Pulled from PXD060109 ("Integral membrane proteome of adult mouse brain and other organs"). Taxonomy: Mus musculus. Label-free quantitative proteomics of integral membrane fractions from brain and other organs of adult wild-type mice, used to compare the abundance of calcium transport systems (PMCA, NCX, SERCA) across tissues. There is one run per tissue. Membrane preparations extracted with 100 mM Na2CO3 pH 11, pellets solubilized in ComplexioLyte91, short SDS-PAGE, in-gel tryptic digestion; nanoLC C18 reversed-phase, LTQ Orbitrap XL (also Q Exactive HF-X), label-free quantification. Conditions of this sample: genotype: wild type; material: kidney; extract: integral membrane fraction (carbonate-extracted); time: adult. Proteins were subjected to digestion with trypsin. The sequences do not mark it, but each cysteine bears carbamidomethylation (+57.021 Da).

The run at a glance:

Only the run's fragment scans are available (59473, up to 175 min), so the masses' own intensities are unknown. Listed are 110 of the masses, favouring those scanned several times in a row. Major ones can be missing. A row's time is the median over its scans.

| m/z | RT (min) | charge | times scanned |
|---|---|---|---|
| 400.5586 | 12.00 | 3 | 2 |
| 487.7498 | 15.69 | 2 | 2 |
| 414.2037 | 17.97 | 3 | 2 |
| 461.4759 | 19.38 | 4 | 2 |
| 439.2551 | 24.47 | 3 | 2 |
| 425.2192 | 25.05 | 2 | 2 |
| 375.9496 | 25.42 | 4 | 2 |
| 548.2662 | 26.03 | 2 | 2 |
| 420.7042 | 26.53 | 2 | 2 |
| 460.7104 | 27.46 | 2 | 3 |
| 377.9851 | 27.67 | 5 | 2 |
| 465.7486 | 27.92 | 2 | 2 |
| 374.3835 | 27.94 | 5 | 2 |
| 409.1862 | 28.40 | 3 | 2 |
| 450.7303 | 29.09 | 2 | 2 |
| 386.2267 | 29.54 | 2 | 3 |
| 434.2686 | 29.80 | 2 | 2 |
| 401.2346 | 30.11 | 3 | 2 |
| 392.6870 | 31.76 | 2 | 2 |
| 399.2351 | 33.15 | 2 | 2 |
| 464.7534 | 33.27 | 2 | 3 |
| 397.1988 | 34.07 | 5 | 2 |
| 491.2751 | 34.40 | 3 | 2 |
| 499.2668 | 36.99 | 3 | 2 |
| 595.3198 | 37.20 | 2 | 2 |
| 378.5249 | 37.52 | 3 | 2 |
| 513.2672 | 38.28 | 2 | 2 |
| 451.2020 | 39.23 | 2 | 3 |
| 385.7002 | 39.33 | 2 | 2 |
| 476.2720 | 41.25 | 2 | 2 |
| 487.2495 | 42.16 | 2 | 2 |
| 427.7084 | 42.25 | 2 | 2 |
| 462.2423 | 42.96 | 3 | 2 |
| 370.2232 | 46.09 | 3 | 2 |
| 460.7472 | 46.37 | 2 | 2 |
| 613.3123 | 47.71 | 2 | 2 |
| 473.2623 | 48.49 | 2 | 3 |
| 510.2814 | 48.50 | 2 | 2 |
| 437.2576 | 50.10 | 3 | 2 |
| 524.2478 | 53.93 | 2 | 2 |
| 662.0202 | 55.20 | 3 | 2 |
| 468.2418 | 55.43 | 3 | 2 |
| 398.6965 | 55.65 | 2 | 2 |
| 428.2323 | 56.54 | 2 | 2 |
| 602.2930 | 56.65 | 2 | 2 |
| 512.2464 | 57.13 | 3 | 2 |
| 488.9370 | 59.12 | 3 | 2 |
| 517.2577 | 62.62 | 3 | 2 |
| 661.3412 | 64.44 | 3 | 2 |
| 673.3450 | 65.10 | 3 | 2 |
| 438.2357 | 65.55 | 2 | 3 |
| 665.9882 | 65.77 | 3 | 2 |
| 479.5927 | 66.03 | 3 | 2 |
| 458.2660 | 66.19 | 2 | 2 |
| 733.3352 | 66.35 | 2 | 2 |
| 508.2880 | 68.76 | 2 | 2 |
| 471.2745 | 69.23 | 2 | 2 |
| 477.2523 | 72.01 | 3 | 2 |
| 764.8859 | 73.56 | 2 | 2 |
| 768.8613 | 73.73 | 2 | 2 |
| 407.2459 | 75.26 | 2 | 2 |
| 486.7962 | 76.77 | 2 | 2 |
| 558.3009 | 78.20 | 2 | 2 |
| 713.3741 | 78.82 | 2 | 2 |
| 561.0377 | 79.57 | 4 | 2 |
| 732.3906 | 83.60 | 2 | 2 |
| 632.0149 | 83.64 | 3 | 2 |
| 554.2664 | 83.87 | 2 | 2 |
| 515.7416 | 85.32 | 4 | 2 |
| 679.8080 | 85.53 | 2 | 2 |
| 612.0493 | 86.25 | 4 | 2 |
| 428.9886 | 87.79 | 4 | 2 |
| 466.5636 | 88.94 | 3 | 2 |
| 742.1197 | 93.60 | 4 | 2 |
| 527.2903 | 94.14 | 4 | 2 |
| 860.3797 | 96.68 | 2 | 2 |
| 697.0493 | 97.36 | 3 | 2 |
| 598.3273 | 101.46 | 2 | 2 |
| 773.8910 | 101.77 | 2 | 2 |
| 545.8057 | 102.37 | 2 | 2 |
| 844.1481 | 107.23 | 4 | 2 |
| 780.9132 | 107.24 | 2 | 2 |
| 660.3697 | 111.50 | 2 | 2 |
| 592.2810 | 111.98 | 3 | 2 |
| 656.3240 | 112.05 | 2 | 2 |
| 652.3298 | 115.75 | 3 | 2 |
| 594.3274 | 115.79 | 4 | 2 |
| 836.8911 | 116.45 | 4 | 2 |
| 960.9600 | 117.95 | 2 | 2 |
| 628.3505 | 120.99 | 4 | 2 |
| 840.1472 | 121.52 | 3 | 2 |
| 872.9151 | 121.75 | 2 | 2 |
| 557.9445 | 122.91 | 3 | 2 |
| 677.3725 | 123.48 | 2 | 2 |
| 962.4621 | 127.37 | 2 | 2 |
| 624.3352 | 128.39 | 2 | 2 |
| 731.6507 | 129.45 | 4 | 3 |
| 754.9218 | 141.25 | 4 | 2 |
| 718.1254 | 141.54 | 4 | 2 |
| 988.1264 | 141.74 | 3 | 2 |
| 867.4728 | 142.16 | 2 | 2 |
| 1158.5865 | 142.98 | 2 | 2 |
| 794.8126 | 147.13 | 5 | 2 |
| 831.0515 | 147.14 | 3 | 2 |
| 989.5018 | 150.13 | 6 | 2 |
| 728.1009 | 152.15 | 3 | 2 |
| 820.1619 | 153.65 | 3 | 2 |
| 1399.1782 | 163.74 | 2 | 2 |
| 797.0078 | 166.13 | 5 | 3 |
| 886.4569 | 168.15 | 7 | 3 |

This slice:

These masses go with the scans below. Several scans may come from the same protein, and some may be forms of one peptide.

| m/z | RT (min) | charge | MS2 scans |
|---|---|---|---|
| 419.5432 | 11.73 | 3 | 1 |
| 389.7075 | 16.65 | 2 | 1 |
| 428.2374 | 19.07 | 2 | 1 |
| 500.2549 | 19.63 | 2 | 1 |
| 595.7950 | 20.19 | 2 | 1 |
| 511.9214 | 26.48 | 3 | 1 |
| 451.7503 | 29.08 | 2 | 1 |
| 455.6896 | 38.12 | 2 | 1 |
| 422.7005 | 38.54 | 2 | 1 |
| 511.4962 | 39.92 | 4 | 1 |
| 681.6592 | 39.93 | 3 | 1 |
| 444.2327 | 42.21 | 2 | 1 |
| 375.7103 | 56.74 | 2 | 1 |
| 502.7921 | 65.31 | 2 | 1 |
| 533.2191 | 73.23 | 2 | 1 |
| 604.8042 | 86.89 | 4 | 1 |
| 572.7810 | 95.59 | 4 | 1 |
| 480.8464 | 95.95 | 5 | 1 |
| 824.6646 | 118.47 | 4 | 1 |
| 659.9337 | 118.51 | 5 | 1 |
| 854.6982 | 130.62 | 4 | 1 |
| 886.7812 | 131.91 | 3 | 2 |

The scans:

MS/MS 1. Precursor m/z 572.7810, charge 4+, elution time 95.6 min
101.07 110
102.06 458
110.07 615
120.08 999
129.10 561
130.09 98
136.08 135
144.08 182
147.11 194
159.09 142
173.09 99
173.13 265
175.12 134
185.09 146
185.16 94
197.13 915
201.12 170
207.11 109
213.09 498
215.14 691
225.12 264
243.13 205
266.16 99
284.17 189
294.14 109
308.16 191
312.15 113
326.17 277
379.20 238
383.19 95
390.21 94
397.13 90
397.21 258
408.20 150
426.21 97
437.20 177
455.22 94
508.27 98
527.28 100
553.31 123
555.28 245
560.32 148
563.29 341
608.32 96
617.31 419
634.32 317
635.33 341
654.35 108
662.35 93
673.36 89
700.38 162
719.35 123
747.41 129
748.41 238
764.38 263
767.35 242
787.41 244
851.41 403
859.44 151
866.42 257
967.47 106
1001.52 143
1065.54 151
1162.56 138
Match: ELETVAAHQFPDVSFSM[Oxidation]VHK (highly likely)
Peaks accounted for: [(101.07, "immonium Q"), (102.06, "a(1)"), (110.07, "immonium H"), (120.08, "immonium F"), (129.10, "y(1)-H2O"), (130.09, "y(1)-NH3"), (147.11, "y(1)"), (215.14, "a(2)"), (225.12, "b(2)-H2O"), (243.13, "b(2)"), (284.17, "y(2)"), (312.15, "PDV internal"), (408.20, "AAHQ internal"), (455.22, "b(4)-H2O"), (553.31, "y(5)-CH4SO"), (617.31, "y(5)"), (700.38, "y(6)-CH4SO"), (764.38, "y(6)"), (787.41, "y(7)-CH4SO"), (851.41, "y(7)"), (1162.56, "y(10)")]

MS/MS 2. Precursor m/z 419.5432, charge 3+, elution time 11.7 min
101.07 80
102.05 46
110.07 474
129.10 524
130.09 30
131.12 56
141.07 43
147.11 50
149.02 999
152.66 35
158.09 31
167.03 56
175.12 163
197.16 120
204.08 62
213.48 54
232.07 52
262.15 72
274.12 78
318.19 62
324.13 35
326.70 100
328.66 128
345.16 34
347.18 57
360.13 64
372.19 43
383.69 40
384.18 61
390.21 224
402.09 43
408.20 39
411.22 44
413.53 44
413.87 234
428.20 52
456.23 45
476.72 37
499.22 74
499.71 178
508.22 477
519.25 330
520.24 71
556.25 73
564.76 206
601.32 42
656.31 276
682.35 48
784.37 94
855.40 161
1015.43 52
Match: KICAQHEQSR (almost certain)
Peaks accounted for: [(101.07, "immonium Q"), (102.05, "immonium E"), (110.07, "immonium H"), (158.09, "y(1)-NH3"), (175.12, "y(1)"), (204.08, "CA-CO internal"), (232.07, "CA internal"), (262.15, "y(2)"), (274.12, "IC internal"), (328.66, "y(5)++"), (345.16, "ICA internal"), (360.13, "CAQ internal"), (372.19, "y(3)-H2O"), (383.69, "y(6)-H2O++"), (384.18, "y(6)-NH3++"), (390.21, "y(3)"), (413.53, "parent-H2O+++"), (413.87, "parent-NH3+++"), (428.20, "y(7)++"), (456.23, "b(4)-NH3"), (499.22, "y(8)-H2O++"), (499.71, "y(8)-NH3++"), (508.22, "y(8)++"), (519.25, "y(4)"), (556.25, "y(9)-NH3++"), (564.76, "y(9)++"), (601.32, "b(5)"), (656.31, "y(5)"), (784.37, "y(6)"), (855.40, "y(7)"), (1015.43, "y(8)")]

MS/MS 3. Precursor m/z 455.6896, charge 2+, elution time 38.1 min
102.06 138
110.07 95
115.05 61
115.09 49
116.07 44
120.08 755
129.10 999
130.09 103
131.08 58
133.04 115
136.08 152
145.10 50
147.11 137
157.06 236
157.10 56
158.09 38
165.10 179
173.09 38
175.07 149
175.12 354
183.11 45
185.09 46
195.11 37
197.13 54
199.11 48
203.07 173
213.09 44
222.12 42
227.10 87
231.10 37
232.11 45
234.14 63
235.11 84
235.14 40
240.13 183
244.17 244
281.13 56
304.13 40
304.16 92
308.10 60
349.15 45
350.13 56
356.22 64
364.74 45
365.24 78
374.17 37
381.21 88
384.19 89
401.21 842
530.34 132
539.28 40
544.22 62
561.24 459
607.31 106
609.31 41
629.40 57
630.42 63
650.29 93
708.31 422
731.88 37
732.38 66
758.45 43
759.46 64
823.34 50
Match: SDFCPER (almost certain)
Peaks accounted for: [(102.06, "immonium E"), (120.08, "immonium F"), (133.04, "immonium C(cam)"), (158.09, "y(1)-NH3"), (175.07, "a(2)"), (175.12, "y(1)"), (199.11, "PE-CO internal"), (203.07, "b(2)"), (227.10, "PE internal"), (281.13, "y(4)++"), (304.16, "y(2)"), (308.10, "FC internal"), (350.13, "b(3)"), (384.19, "y(3)-NH3"), (401.21, "y(3)"), (544.22, "y(4)-NH3"), (561.24, "y(4)"), (708.31, "y(5)"), (823.34, "y(6)")]

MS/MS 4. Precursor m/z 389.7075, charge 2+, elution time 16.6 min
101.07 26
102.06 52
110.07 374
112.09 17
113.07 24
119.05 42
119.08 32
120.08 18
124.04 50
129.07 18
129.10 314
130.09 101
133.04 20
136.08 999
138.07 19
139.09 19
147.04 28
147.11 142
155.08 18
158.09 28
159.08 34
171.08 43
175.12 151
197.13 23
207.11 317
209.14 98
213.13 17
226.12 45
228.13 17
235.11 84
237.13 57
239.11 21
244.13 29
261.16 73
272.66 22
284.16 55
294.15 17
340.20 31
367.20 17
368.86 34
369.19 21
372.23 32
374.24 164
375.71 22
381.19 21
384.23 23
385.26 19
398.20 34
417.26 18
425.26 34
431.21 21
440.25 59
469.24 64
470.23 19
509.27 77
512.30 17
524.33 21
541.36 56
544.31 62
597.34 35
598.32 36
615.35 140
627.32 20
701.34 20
Match: none found

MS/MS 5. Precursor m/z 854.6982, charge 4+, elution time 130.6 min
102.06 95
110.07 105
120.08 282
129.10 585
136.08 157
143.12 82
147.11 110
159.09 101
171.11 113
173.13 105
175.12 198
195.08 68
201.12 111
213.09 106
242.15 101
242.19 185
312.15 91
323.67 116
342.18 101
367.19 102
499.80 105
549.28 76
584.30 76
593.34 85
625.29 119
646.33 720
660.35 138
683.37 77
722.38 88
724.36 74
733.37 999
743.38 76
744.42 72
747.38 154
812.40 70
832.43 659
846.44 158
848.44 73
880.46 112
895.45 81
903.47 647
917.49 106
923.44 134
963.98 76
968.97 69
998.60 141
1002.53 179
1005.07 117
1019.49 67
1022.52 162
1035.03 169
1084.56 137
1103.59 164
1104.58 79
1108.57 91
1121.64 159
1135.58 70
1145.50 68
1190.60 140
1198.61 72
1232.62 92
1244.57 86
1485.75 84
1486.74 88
Match: not identified

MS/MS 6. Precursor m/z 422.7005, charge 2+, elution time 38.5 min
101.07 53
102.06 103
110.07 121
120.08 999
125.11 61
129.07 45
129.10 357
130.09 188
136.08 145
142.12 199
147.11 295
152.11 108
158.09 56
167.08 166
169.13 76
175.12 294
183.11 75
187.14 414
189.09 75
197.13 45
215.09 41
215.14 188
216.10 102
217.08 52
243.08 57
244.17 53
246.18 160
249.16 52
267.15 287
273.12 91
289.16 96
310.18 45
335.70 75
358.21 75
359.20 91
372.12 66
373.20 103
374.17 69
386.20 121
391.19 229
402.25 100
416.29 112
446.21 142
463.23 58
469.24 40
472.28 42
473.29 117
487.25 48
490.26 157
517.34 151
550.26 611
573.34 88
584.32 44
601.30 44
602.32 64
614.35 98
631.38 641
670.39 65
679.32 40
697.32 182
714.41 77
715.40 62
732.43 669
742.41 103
Match: FFSSNSR (highly likely)
Peaks accounted for: [(120.08, "immonium F"), (158.09, "y(1)-NH3"), (175.12, "y(1)"), (267.15, "a(2)"), (463.23, "y(4)"), (550.26, "y(5)"), (679.32, "y(6)-H2O"), (697.32, "y(6)")]

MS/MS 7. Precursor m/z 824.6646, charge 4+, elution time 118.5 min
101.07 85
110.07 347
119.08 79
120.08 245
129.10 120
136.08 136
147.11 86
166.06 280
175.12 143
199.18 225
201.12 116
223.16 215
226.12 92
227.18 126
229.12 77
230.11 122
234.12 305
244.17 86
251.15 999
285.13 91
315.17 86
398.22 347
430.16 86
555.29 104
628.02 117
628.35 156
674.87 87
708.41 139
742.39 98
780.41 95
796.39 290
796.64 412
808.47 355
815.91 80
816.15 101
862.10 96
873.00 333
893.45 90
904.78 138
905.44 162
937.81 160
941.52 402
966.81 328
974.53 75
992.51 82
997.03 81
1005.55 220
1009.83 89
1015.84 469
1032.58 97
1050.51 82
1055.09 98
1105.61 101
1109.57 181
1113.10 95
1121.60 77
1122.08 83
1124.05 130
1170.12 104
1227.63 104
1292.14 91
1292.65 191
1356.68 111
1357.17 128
Match: LHFSVEEDDDVQHESILNRPGLGSIVFSR (almost certain)
Peaks accounted for: [(101.07, "immonium Q"), (110.07, "immonium H"), (120.08, "immonium F"), (175.12, "y(1)"), (199.18, "IL-CO internal"), (201.12, "SI internal"), (223.16, "a(2)"), (227.18, "IL internal"), (229.12, "VE internal"), (234.12, "b(4)-H2O++"), (251.15, "b(2)"), (285.13, "HF internal"), (315.17, "GLGS internal"), (398.22, "b(3)"), (628.02, "y(17)+++"), (628.35, "y(17)+++ M+1"), (708.41, "y(6)"), (780.41, "y(21)+++"), (796.39, "y(28)++++"), (796.64, "y(28)++++ M+1"), (808.47, "y(15)++"), (873.00, "y(16)++"), (904.78, "y(24)+++"), (937.81, "y(25)+++"), (941.52, "y(17)++"), (966.81, "y(26)+++"), (997.03, "y(18)-NH3++"), (1005.55, "y(18)++"), (1015.84, "y(27)+++"), (1032.58, "y(10)"), (1055.09, "y(19)++"), (1170.12, "y(21)++"), (1227.63, "y(22)++"), (1292.14, "y(23)++"), (1292.65, "y(23)++ M+1"), (1356.68, "y(24)++")]

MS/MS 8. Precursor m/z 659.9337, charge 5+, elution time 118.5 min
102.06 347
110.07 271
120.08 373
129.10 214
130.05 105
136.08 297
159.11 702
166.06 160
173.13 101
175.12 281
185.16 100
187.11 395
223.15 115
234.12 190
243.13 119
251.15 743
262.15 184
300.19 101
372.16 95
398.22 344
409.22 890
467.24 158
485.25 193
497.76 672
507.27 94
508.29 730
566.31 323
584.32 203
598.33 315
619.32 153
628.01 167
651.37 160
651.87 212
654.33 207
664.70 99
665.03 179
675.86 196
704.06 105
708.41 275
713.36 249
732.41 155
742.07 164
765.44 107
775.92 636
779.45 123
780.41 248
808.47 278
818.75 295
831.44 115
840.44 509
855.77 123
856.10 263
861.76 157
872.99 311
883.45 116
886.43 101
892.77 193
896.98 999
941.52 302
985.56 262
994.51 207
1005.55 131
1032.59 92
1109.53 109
Same neutral mass as scan 7, at another charge and at about the same time. Recurring here: scan 7's y(6), y(10), y(15)++, y(16)++, y(17)++, y(17)+++, y(18)++ and y(21)+++.
Match: LHFSVEEDDDVQHESILNRPGLGSIVFSR (almost certain)
Peaks accounted for: [(102.06, "immonium E"), (110.07, "immonium H"), (120.08, "immonium F"), (159.11, "SV-CO internal"), (175.12, "y(1)"), (187.11, "SV internal"), (223.15, "a(2)"), (234.12, "b(4)-H2O++"), (243.13, "b(4)++"), (251.15, "b(2)"), (262.15, "y(2)"), (300.19, "SIV internal"), (398.22, "b(3)"), (409.22, "y(3)"), (467.24, "b(4)-H2O"), (485.25, "b(4)"), (508.29, "y(4)"), (566.31, "b(5)-H2O"), (584.32, "b(5)"), (628.01, "y(17)+++"), (651.87, "y(12)++"), (708.41, "y(6)"), (713.36, "b(6)"), (742.07, "y(20)+++"), (765.44, "y(7)"), (780.41, "y(21)+++"), (808.47, "y(15)++"), (818.75, "y(22)+++"), (861.76, "y(23)+++"), (872.99, "y(16)++"), (941.52, "y(17)++"), (1005.55, "y(18)++"), (1032.59, "y(10)")]

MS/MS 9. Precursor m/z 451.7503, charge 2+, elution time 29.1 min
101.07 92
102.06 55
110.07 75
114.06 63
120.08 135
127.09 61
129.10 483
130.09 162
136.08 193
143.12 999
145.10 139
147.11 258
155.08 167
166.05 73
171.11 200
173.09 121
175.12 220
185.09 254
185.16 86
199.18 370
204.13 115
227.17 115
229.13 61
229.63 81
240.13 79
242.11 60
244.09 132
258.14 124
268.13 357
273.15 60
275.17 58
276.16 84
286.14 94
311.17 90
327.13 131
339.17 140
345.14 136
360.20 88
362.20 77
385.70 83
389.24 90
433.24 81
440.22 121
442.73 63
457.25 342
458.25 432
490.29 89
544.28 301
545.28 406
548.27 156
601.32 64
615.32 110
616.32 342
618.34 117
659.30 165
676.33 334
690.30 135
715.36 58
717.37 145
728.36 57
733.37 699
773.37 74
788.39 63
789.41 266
Match: ILQDASAGK (almost certain)
Peaks accounted for: [(101.07, "immonium Q"), (129.10, "y(1)-H2O"), (130.09, "y(1)-NH3"), (147.11, "y(1)"), (173.09, "y(4)-NH3++"), (199.18, "a(2)"), (204.13, "y(2)"), (227.17, "b(2)"), (258.14, "y(3)-NH3"), (275.17, "y(3)"), (345.14, "DASA internal"), (362.20, "y(4)"), (433.24, "y(5)"), (548.27, "y(6)"), (659.30, "y(7)-NH3"), (676.33, "y(7)"), (789.41, "y(8)")]

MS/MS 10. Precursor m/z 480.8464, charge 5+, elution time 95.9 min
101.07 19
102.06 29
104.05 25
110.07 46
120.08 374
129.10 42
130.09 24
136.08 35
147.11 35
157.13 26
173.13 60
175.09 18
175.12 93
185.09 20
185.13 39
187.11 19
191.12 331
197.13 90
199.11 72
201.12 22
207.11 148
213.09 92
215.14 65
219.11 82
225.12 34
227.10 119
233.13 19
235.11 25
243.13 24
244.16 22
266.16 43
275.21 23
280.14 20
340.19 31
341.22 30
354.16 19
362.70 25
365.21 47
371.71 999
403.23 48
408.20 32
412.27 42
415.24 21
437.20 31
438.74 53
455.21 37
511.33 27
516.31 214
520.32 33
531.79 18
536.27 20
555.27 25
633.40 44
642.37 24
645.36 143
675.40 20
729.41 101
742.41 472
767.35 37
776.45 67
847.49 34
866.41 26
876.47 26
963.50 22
Against scan 1, the neutral mass is about 112.10 Da heavier. Recurring here: that scan's b(2) and y(1). Moved by the same mass: that scan's y(5) to 729.41 (y(6) here), y(6) to 876.47 (y(7) here), y(7) to 963.50 (y(8) here).
Match: ELETVAAHQFPDVSFSMVHKK (almost certain)
Peaks accounted for: [(101.07, "immonium Q"), (102.06, "a(1)"), (104.05, "immonium M"), (110.07, "immonium H"), (120.08, "immonium F"), (129.10, "y(1)-H2O"), (130.09, "y(1)-NH3"), (147.11, "y(1)"), (215.14, "a(2)"), (225.12, "b(2)-H2O"), (243.13, "b(2)"), (275.21, "y(2)"), (280.14, "AAH internal"), (354.16, "b(3)-H2O"), (365.21, "y(6)++"), (412.27, "y(3)"), (438.74, "y(7)++"), (455.21, "b(4)-H2O"), (511.33, "y(4)"), (531.79, "y(9)++"), (555.27, "b(10)-NH3++"), (642.37, "y(5)"), (729.41, "y(6)"), (876.47, "y(7)"), (963.50, "y(8)")]
Likely interfering peptide: AFPELLDR, charge 2, m/z 480.76; its peaks: y(1) 175.12, b(2) 219.11, y(3) 403.23, y(4) 516.31, y(5) 645.36, y(6) 742.41

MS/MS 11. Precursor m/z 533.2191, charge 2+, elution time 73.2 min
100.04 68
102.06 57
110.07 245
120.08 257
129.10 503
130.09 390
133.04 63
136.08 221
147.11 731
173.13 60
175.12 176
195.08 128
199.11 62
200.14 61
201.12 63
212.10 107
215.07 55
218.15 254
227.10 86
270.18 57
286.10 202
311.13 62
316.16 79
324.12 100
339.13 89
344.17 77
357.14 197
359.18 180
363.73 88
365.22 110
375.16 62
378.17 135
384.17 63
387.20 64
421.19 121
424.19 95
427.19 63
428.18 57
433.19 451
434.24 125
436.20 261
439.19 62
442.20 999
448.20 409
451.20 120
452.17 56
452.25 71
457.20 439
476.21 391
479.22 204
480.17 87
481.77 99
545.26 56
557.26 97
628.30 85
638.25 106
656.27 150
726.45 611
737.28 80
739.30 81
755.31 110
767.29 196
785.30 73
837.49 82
Match: no peptide assigned

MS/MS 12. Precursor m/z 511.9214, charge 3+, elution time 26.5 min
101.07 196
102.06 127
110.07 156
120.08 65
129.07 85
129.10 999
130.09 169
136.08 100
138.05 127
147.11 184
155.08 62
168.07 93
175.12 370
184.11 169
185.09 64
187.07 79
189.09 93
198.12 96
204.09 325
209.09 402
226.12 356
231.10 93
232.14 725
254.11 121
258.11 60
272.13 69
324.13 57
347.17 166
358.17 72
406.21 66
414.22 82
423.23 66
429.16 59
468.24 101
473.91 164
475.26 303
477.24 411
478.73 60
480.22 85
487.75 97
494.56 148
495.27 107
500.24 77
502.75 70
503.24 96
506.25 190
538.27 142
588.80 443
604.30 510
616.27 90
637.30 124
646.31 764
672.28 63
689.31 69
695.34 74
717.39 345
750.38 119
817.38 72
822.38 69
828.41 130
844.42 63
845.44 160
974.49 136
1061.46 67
Match: NKDTTEQLEKDGR (almost certain)
Peaks accounted for: [(101.07, "immonium Q"), (102.06, "immonium E"), (175.12, "y(1)"), (226.12, "b(2)-NH3"), (231.10, "TE internal"), (232.14, "y(2)"), (258.11, "EQ internal"), (347.17, "y(3)"), (358.17, "b(3)"), (414.22, "y(7)-H2O++"), (423.23, "y(7)++"), (473.91, "y(12)+++"), (475.26, "y(4)"), (487.75, "y(8)++"), (506.25, "parent-NH3+++"), (538.27, "y(9)++"), (588.80, "y(10)++"), (604.30, "y(5)"), (637.30, "y(11)-H2O++"), (646.31, "y(11)++"), (672.28, "b(6)-NH3"), (689.31, "b(6)"), (717.39, "y(6)"), (828.41, "y(7)-NH3"), (845.44, "y(7)"), (974.49, "y(8)")]

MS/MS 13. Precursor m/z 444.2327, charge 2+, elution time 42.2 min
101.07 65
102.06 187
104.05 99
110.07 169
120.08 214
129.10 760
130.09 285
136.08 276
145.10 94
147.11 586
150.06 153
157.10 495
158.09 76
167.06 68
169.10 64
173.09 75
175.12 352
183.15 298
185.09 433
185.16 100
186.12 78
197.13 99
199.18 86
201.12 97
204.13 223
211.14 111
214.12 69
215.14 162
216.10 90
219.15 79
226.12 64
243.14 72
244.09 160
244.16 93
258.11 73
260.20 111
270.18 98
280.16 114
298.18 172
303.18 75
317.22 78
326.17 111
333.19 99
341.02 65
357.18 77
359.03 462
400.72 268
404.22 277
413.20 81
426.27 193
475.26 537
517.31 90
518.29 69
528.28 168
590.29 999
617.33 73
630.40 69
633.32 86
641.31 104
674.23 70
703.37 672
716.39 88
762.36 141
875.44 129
Match: SPLDAAASR (almost certain)
Peaks accounted for: [(157.10, "a(2)"), (158.09, "y(1)-NH3"), (175.12, "y(1)"), (185.09, "b(2)"), (214.12, "AAA internal"), (258.11, "DAA internal"), (270.18, "a(3)"), (280.16, "b(3)-H2O"), (298.18, "b(3)"), (326.17, "PLD internal"), (333.19, "y(3)"), (400.72, "y(8)++"), (404.22, "y(4)"), (413.20, "b(4)"), (475.26, "y(5)"), (590.29, "y(6)"), (703.37, "y(7)")]

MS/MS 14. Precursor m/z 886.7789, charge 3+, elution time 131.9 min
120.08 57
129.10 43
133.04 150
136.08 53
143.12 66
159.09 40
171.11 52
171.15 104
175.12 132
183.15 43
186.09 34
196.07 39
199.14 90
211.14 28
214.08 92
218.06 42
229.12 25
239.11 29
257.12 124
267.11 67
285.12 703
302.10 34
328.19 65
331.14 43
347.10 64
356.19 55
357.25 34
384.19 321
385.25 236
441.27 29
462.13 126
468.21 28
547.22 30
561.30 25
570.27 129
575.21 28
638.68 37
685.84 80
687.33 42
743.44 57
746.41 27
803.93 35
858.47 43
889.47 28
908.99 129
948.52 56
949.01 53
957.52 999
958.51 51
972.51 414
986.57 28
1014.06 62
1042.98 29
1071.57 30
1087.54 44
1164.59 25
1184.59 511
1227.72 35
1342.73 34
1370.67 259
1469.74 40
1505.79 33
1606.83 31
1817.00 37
Match: unknown
Part of the spectrum fits: AVCGEDLPPLTYDQLKDLNLLDR, charge 3, m/z 886.78; its peaks: b(2) 171.11, y(1) 175.12, b(3) 331.14, y(6) 743.44, y(8) 986.57, y(11) 1342.73, y(12) 1505.79

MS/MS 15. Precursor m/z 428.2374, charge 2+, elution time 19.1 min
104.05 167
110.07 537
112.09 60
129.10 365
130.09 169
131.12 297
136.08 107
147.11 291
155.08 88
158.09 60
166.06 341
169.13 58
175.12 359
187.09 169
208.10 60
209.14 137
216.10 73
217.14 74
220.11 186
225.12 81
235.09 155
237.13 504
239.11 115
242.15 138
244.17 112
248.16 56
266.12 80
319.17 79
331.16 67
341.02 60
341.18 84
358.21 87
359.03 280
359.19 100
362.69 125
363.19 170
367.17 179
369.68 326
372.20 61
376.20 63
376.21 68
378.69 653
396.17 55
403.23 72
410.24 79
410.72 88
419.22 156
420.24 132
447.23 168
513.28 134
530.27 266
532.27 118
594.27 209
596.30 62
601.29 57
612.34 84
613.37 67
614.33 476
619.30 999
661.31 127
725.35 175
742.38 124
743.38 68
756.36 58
Match: LQTHQTK (almost certain)
Peaks accounted for: [(110.07, "immonium H"), (129.10, "y(1)-H2O"), (130.09, "y(1)-NH3"), (147.11, "y(1)"), (225.12, "b(2)-NH3"), (242.15, "b(2)"), (248.16, "y(2)"), (358.21, "y(3)-H2O"), (359.19, "y(3)-NH3"), (362.69, "y(6)-H2O++"), (363.19, "y(6)-NH3++"), (367.17, "QTH internal"), (376.21, "y(3)"), (513.28, "y(4)"), (614.33, "y(5)"), (725.35, "y(6)-NH3"), (742.38, "y(6)")]

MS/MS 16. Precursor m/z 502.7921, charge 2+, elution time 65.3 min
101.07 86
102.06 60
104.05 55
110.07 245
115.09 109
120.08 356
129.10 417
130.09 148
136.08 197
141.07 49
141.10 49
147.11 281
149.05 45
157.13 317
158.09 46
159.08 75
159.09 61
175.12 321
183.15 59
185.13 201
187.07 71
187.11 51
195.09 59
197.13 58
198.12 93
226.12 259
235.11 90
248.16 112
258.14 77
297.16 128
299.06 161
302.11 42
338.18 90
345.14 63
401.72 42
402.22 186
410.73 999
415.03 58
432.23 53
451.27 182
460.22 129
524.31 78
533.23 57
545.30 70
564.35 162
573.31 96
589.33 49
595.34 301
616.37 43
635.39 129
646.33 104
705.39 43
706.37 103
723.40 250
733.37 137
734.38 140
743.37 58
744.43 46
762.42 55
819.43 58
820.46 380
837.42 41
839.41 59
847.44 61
Match: LAPQAYLTK (almost certain)
Peaks accounted for: [(101.07, "immonium Q"), (129.10, "y(1)-H2O"), (130.09, "y(1)-NH3"), (136.08, "immonium Y"), (147.11, "y(1)"), (157.13, "a(2)"), (185.13, "b(2)"), (198.12, "PQ-CO internal"), (226.12, "PQ internal"), (235.11, "AY internal"), (248.16, "y(2)"), (297.16, "APQ internal"), (401.72, "y(7)-H2O++"), (402.22, "y(7)-NH3++"), (410.73, "y(7)++"), (460.22, "PQAY internal"), (524.31, "y(4)"), (573.31, "PQAYL internal"), (595.34, "y(5)"), (705.39, "y(6)-H2O"), (706.37, "y(6)-NH3"), (723.40, "y(6)"), (820.46, "y(7)")]

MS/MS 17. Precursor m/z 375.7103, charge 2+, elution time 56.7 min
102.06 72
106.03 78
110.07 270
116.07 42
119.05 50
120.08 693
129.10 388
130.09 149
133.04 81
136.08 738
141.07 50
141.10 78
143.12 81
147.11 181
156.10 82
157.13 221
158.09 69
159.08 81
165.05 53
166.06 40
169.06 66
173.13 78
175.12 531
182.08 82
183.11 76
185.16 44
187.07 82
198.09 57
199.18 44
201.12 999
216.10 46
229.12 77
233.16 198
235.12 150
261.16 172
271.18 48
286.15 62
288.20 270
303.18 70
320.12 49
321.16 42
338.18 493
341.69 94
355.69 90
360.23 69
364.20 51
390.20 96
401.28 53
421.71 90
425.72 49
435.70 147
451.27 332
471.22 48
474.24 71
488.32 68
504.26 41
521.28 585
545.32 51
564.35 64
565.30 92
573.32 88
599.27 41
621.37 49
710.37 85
Match: unknown

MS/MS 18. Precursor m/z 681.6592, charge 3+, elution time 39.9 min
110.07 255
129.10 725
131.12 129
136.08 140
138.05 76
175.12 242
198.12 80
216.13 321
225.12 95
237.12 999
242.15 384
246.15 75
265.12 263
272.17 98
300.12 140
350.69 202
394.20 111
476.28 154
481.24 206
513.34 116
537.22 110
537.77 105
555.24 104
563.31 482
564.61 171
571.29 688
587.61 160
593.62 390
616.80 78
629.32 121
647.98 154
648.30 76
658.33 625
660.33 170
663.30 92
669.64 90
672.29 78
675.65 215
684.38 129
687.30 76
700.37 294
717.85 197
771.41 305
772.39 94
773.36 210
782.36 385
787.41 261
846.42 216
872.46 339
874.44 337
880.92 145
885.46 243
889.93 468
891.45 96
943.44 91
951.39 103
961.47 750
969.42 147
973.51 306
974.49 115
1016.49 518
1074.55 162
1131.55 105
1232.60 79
Match: TYSKEDSGTISSSHSTLSR (almost certain)
Peaks accounted for: [(110.07, "immonium H"), (136.08, "immonium Y"), (175.12, "y(1)"), (198.12, "SK-H2O internal"), (216.13, "SK internal"), (237.12, "a(2)"), (265.12, "b(2)"), (350.69, "y(6)++"), (394.20, "y(7)++"), (476.28, "y(4)"), (481.24, "y(9)++"), (537.77, "y(10)++"), (563.31, "y(5)"), (564.61, "y(16)+++"), (593.62, "y(17)+++"), (616.80, "y(12)++"), (647.98, "y(18)+++"), (660.33, "y(13)++"), (663.30, "b(13)-H2O++"), (672.29, "b(13)++"), (675.65, "parent-H2O+++"), (700.37, "y(6)"), (717.85, "y(14)++"), (773.36, "y(15)-H2O++"), (782.36, "y(15)++"), (787.41, "y(7)"), (846.42, "y(16)++"), (874.44, "y(8)"), (880.92, "y(17)-H2O++"), (889.93, "y(17)++"), (961.47, "y(9)"), (969.42, "b(9)"), (1074.55, "y(10)"), (1232.60, "y(12)")]
Likely interfering peptide: ETSATTLSPGAGNR, charge 2, m/z 681.34; its peaks: y(6) 571.29, y(7) 658.33, y(8) 771.41, y(9) 872.46, y(10) 973.51, b(11) 1016.49

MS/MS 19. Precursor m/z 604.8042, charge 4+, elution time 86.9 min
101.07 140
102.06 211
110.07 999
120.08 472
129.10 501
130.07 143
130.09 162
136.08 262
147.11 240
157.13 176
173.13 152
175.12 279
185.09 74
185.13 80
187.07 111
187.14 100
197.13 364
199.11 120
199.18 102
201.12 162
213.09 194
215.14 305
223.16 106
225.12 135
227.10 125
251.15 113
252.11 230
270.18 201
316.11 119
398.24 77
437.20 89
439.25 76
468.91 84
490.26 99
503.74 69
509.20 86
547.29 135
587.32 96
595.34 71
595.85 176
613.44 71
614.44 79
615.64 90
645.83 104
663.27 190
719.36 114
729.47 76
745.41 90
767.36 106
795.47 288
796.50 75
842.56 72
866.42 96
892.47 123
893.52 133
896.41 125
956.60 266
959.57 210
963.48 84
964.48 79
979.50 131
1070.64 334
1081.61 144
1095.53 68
Against scan 10, this peptide measures about 15.99 Da heavier. Shared peaks include scan 10's y(1). Moved by the same mass: scan 10's y(6) to 745.41, y(7) to 892.47.
Match: ELETVAAHQFPDVSFSM[Oxidation]VHKK (highly likely)
Peaks accounted for: [(101.07, "immonium Q"), (102.06, "a(1)"), (110.07, "immonium H"), (120.08, "immonium F"), (129.10, "y(1)-H2O"), (130.09, "y(1)-NH3"), (147.11, "y(1)"), (215.14, "a(2)"), (225.12, "b(2)-H2O"), (490.26, "y(8)++"), (615.64, "y(16)+++"), (645.83, "y(11)++"), (719.36, "b(13)++"), (745.41, "y(6)"), (892.47, "y(7)"), (963.48, "y(17)-H2O++")]

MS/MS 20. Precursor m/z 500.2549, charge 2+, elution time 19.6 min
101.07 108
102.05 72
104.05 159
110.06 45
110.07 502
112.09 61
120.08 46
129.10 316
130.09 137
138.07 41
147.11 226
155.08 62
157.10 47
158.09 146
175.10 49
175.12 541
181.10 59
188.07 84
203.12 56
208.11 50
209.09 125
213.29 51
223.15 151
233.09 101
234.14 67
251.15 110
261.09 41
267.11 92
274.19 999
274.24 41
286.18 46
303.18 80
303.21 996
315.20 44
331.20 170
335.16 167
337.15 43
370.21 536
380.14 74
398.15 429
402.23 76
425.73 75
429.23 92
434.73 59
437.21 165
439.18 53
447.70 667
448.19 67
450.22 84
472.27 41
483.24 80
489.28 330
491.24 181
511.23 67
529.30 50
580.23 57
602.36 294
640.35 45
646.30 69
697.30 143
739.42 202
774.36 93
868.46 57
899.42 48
Match: MEHIADKR (almost certain)
Peaks accounted for: [(102.05, "immonium E"), (104.05, "immonium M"), (110.07, "immonium H"), (112.09, "immonium R-NH3"), (158.09, "y(1)-NH3"), (175.12, "y(1)"), (223.15, "HI-CO internal"), (233.09, "a(2)"), (251.15, "HI internal"), (261.09, "b(2)"), (267.11, "EH internal"), (303.21, "y(2)"), (370.21, "y(6)++"), (380.14, "b(3)-H2O"), (398.15, "b(3)"), (425.73, "y(7)-H2O++"), (434.73, "y(7)++"), (437.21, "HIAD internal"), (483.24, "a(4)"), (489.28, "y(4)"), (511.23, "b(4)"), (602.36, "y(5)"), (697.30, "b(6)"), (739.42, "y(6)"), (868.46, "y(7)")]

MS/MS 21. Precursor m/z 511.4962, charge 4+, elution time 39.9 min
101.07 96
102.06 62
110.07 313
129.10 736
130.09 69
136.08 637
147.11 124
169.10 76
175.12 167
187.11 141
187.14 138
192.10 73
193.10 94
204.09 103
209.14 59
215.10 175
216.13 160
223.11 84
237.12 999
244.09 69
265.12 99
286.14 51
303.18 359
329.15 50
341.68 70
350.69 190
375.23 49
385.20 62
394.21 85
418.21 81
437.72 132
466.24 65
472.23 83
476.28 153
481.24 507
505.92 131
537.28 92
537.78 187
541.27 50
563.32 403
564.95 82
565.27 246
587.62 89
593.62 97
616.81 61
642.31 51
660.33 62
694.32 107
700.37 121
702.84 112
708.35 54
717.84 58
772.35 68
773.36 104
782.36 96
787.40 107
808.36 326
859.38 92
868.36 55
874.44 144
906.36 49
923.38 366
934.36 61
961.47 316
The same neutral mass as scan 18, at another charge and at about the same time. The peaks in common include that scan's y(9), y(9)++, y(10)++, y(12)++, y(13)++, y(14)++, y(15)++ and y(17)+++.
Match: TYSKEDSGTISSSHSTLSR (almost certain)
Peaks accounted for: [(102.06, "immonium E"), (110.07, "immonium H"), (136.08, "immonium Y"), (175.12, "y(1)"), (216.13, "SK internal"), (237.12, "a(2)"), (265.12, "b(2)"), (341.68, "y(6)-H2O++"), (350.69, "y(6)++"), (375.23, "y(3)"), (385.20, "y(7)-H2O++"), (394.21, "y(7)++"), (437.72, "y(8)++"), (472.23, "y(9)-H2O++"), (476.28, "y(4)"), (481.24, "y(9)++"), (537.78, "y(10)++"), (563.32, "y(5)"), (593.62, "y(17)+++"), (616.81, "y(12)++"), (660.33, "y(13)++"), (700.37, "y(6)"), (717.84, "y(14)++"), (773.36, "y(15)-H2O++"), (782.36, "y(15)++"), (787.40, "y(7)"), (868.36, "b(8)"), (874.44, "y(8)"), (961.47, "y(9)")]

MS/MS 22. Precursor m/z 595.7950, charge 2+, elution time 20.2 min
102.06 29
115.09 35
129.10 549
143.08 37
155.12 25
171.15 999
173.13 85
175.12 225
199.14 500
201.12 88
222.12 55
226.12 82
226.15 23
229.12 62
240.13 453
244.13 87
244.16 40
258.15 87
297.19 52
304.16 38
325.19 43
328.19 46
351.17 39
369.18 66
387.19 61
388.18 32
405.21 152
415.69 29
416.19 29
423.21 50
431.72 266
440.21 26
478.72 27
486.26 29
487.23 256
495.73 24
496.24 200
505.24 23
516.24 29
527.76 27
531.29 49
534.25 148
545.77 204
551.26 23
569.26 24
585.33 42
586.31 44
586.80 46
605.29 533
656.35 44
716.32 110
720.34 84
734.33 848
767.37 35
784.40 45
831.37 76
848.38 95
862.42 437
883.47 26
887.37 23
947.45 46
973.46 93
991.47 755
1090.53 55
Match: AATVQNTM[Oxidation]NPK (highly likely)
Peaks accounted for: [(115.09, "a(2)"), (129.10, "y(1)-H2O"), (143.08, "b(2)"), (226.12, "b(3)-H2O"), (226.15, "y(2)-H2O"), (244.13, "b(3)"), (244.16, "y(2)"), (325.19, "b(4)-H2O"), (415.69, "y(7)-H2O++"), (416.19, "y(7)-NH3++"), (487.23, "y(4)-H2O"), (505.24, "y(4)"), (516.24, "y(9)-NH3++"), (586.80, "parent-H2O++"), (720.34, "y(6)"), (784.40, "y(7)-CH4SO"), (831.37, "y(7)-NH3"), (848.38, "y(7)"), (947.45, "y(8)")]
Likely interfering peptide: VVEKEAETER, charge 2, m/z 595.31; its peaks: y(1) 175.12, b(2) 199.14, y(2) 304.16, b(3) 328.19, y(3) 405.21, y(4) 534.25, b(5) 585.33, y(5) 605.29, y(6) 734.33, y(7) 862.42, y(8) 991.47, y(9) 1090.53

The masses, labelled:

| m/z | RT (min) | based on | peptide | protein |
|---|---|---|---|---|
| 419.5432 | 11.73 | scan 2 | KICAQHEQSR | Pafah2 |
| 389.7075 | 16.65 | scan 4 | unlabelled | - |
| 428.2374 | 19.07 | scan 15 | LQTHQTK | Kcnj10 |
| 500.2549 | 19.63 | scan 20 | MEHIADKR | Kcnj10 |
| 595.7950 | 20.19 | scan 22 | AATVQNTM[Oxidation]NPK | Anks4b |
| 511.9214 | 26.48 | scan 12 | NKDTTEQLEKDGR | Anks4b |
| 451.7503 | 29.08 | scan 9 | ILQDASAGK | Pafah2 |
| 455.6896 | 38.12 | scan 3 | SDFCPER | Tlcd1 |
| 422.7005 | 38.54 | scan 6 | FFSSNSR | Pafah2 |
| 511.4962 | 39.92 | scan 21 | TYSKEDSGTISSSHSTLSR | Anks4b |
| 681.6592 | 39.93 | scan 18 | TYSKEDSGTISSSHSTLSR | Anks4b |
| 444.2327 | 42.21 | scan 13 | SPLDAAASR | Anks4b |
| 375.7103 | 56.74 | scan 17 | unlabelled | - |
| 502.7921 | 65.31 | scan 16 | LAPQAYLTK | Tlcd1 |
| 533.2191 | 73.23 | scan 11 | unlabelled | - |
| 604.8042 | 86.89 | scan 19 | ELETVAAHQFPDVSFSM[Oxidation]VHKK | Ncln |
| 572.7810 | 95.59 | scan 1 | ELETVAAHQFPDVSFSM[Oxidation]VHK | Ncln |
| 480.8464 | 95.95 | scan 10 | ELETVAAHQFPDVSFSMVHKK | Ncln |
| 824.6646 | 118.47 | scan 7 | LHFSVEEDDDVQHESILNRPGLGSIVFSR | Anks4b |
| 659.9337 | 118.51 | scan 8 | LHFSVEEDDDVQHESILNRPGLGSIVFSR | Anks4b |
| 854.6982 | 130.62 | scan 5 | unlabelled | - |
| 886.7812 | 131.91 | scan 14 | unlabelled | - |

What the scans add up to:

- Scans 1, 10 and 19: 2 peptides of BOS complex subunit NCLN (Ncln, Q8VCM8). These scans cover residues 340-360 of its 563 residues.
- Scans 2, 6 and 9: 3 peptides of Platelet-activating factor acetylhydrolase 2, cytoplasmic (Pafah2, Q8VDG7). These scans cover residues 196-204, 294-303 and 329-335 of its 390 residues.
- Scans 3 and 16: 2 peptides of TLC domain-containing protein 1 (Tlcd1, Q99JT6). These scans cover residues 184-192 and 228-234 of its 247 residues.
- Scans 7, 8, 12, 13, 18, 21 and 22: 5 peptides of Ankyrin repeat and SAM domain-containing protein 4B (Anks4b, Q8K3X6). These scans cover residues 100-108, 120-130, 164-182, 211-223 and 249-277 of its 423 residues.
- Scans 15 and 20: 2 peptides of ATP-sensitive inward rectifier potassium channel 10 (Kcnj10, Q9JM63). These scans cover residues 41-48 and 218-224 of its 379 residues.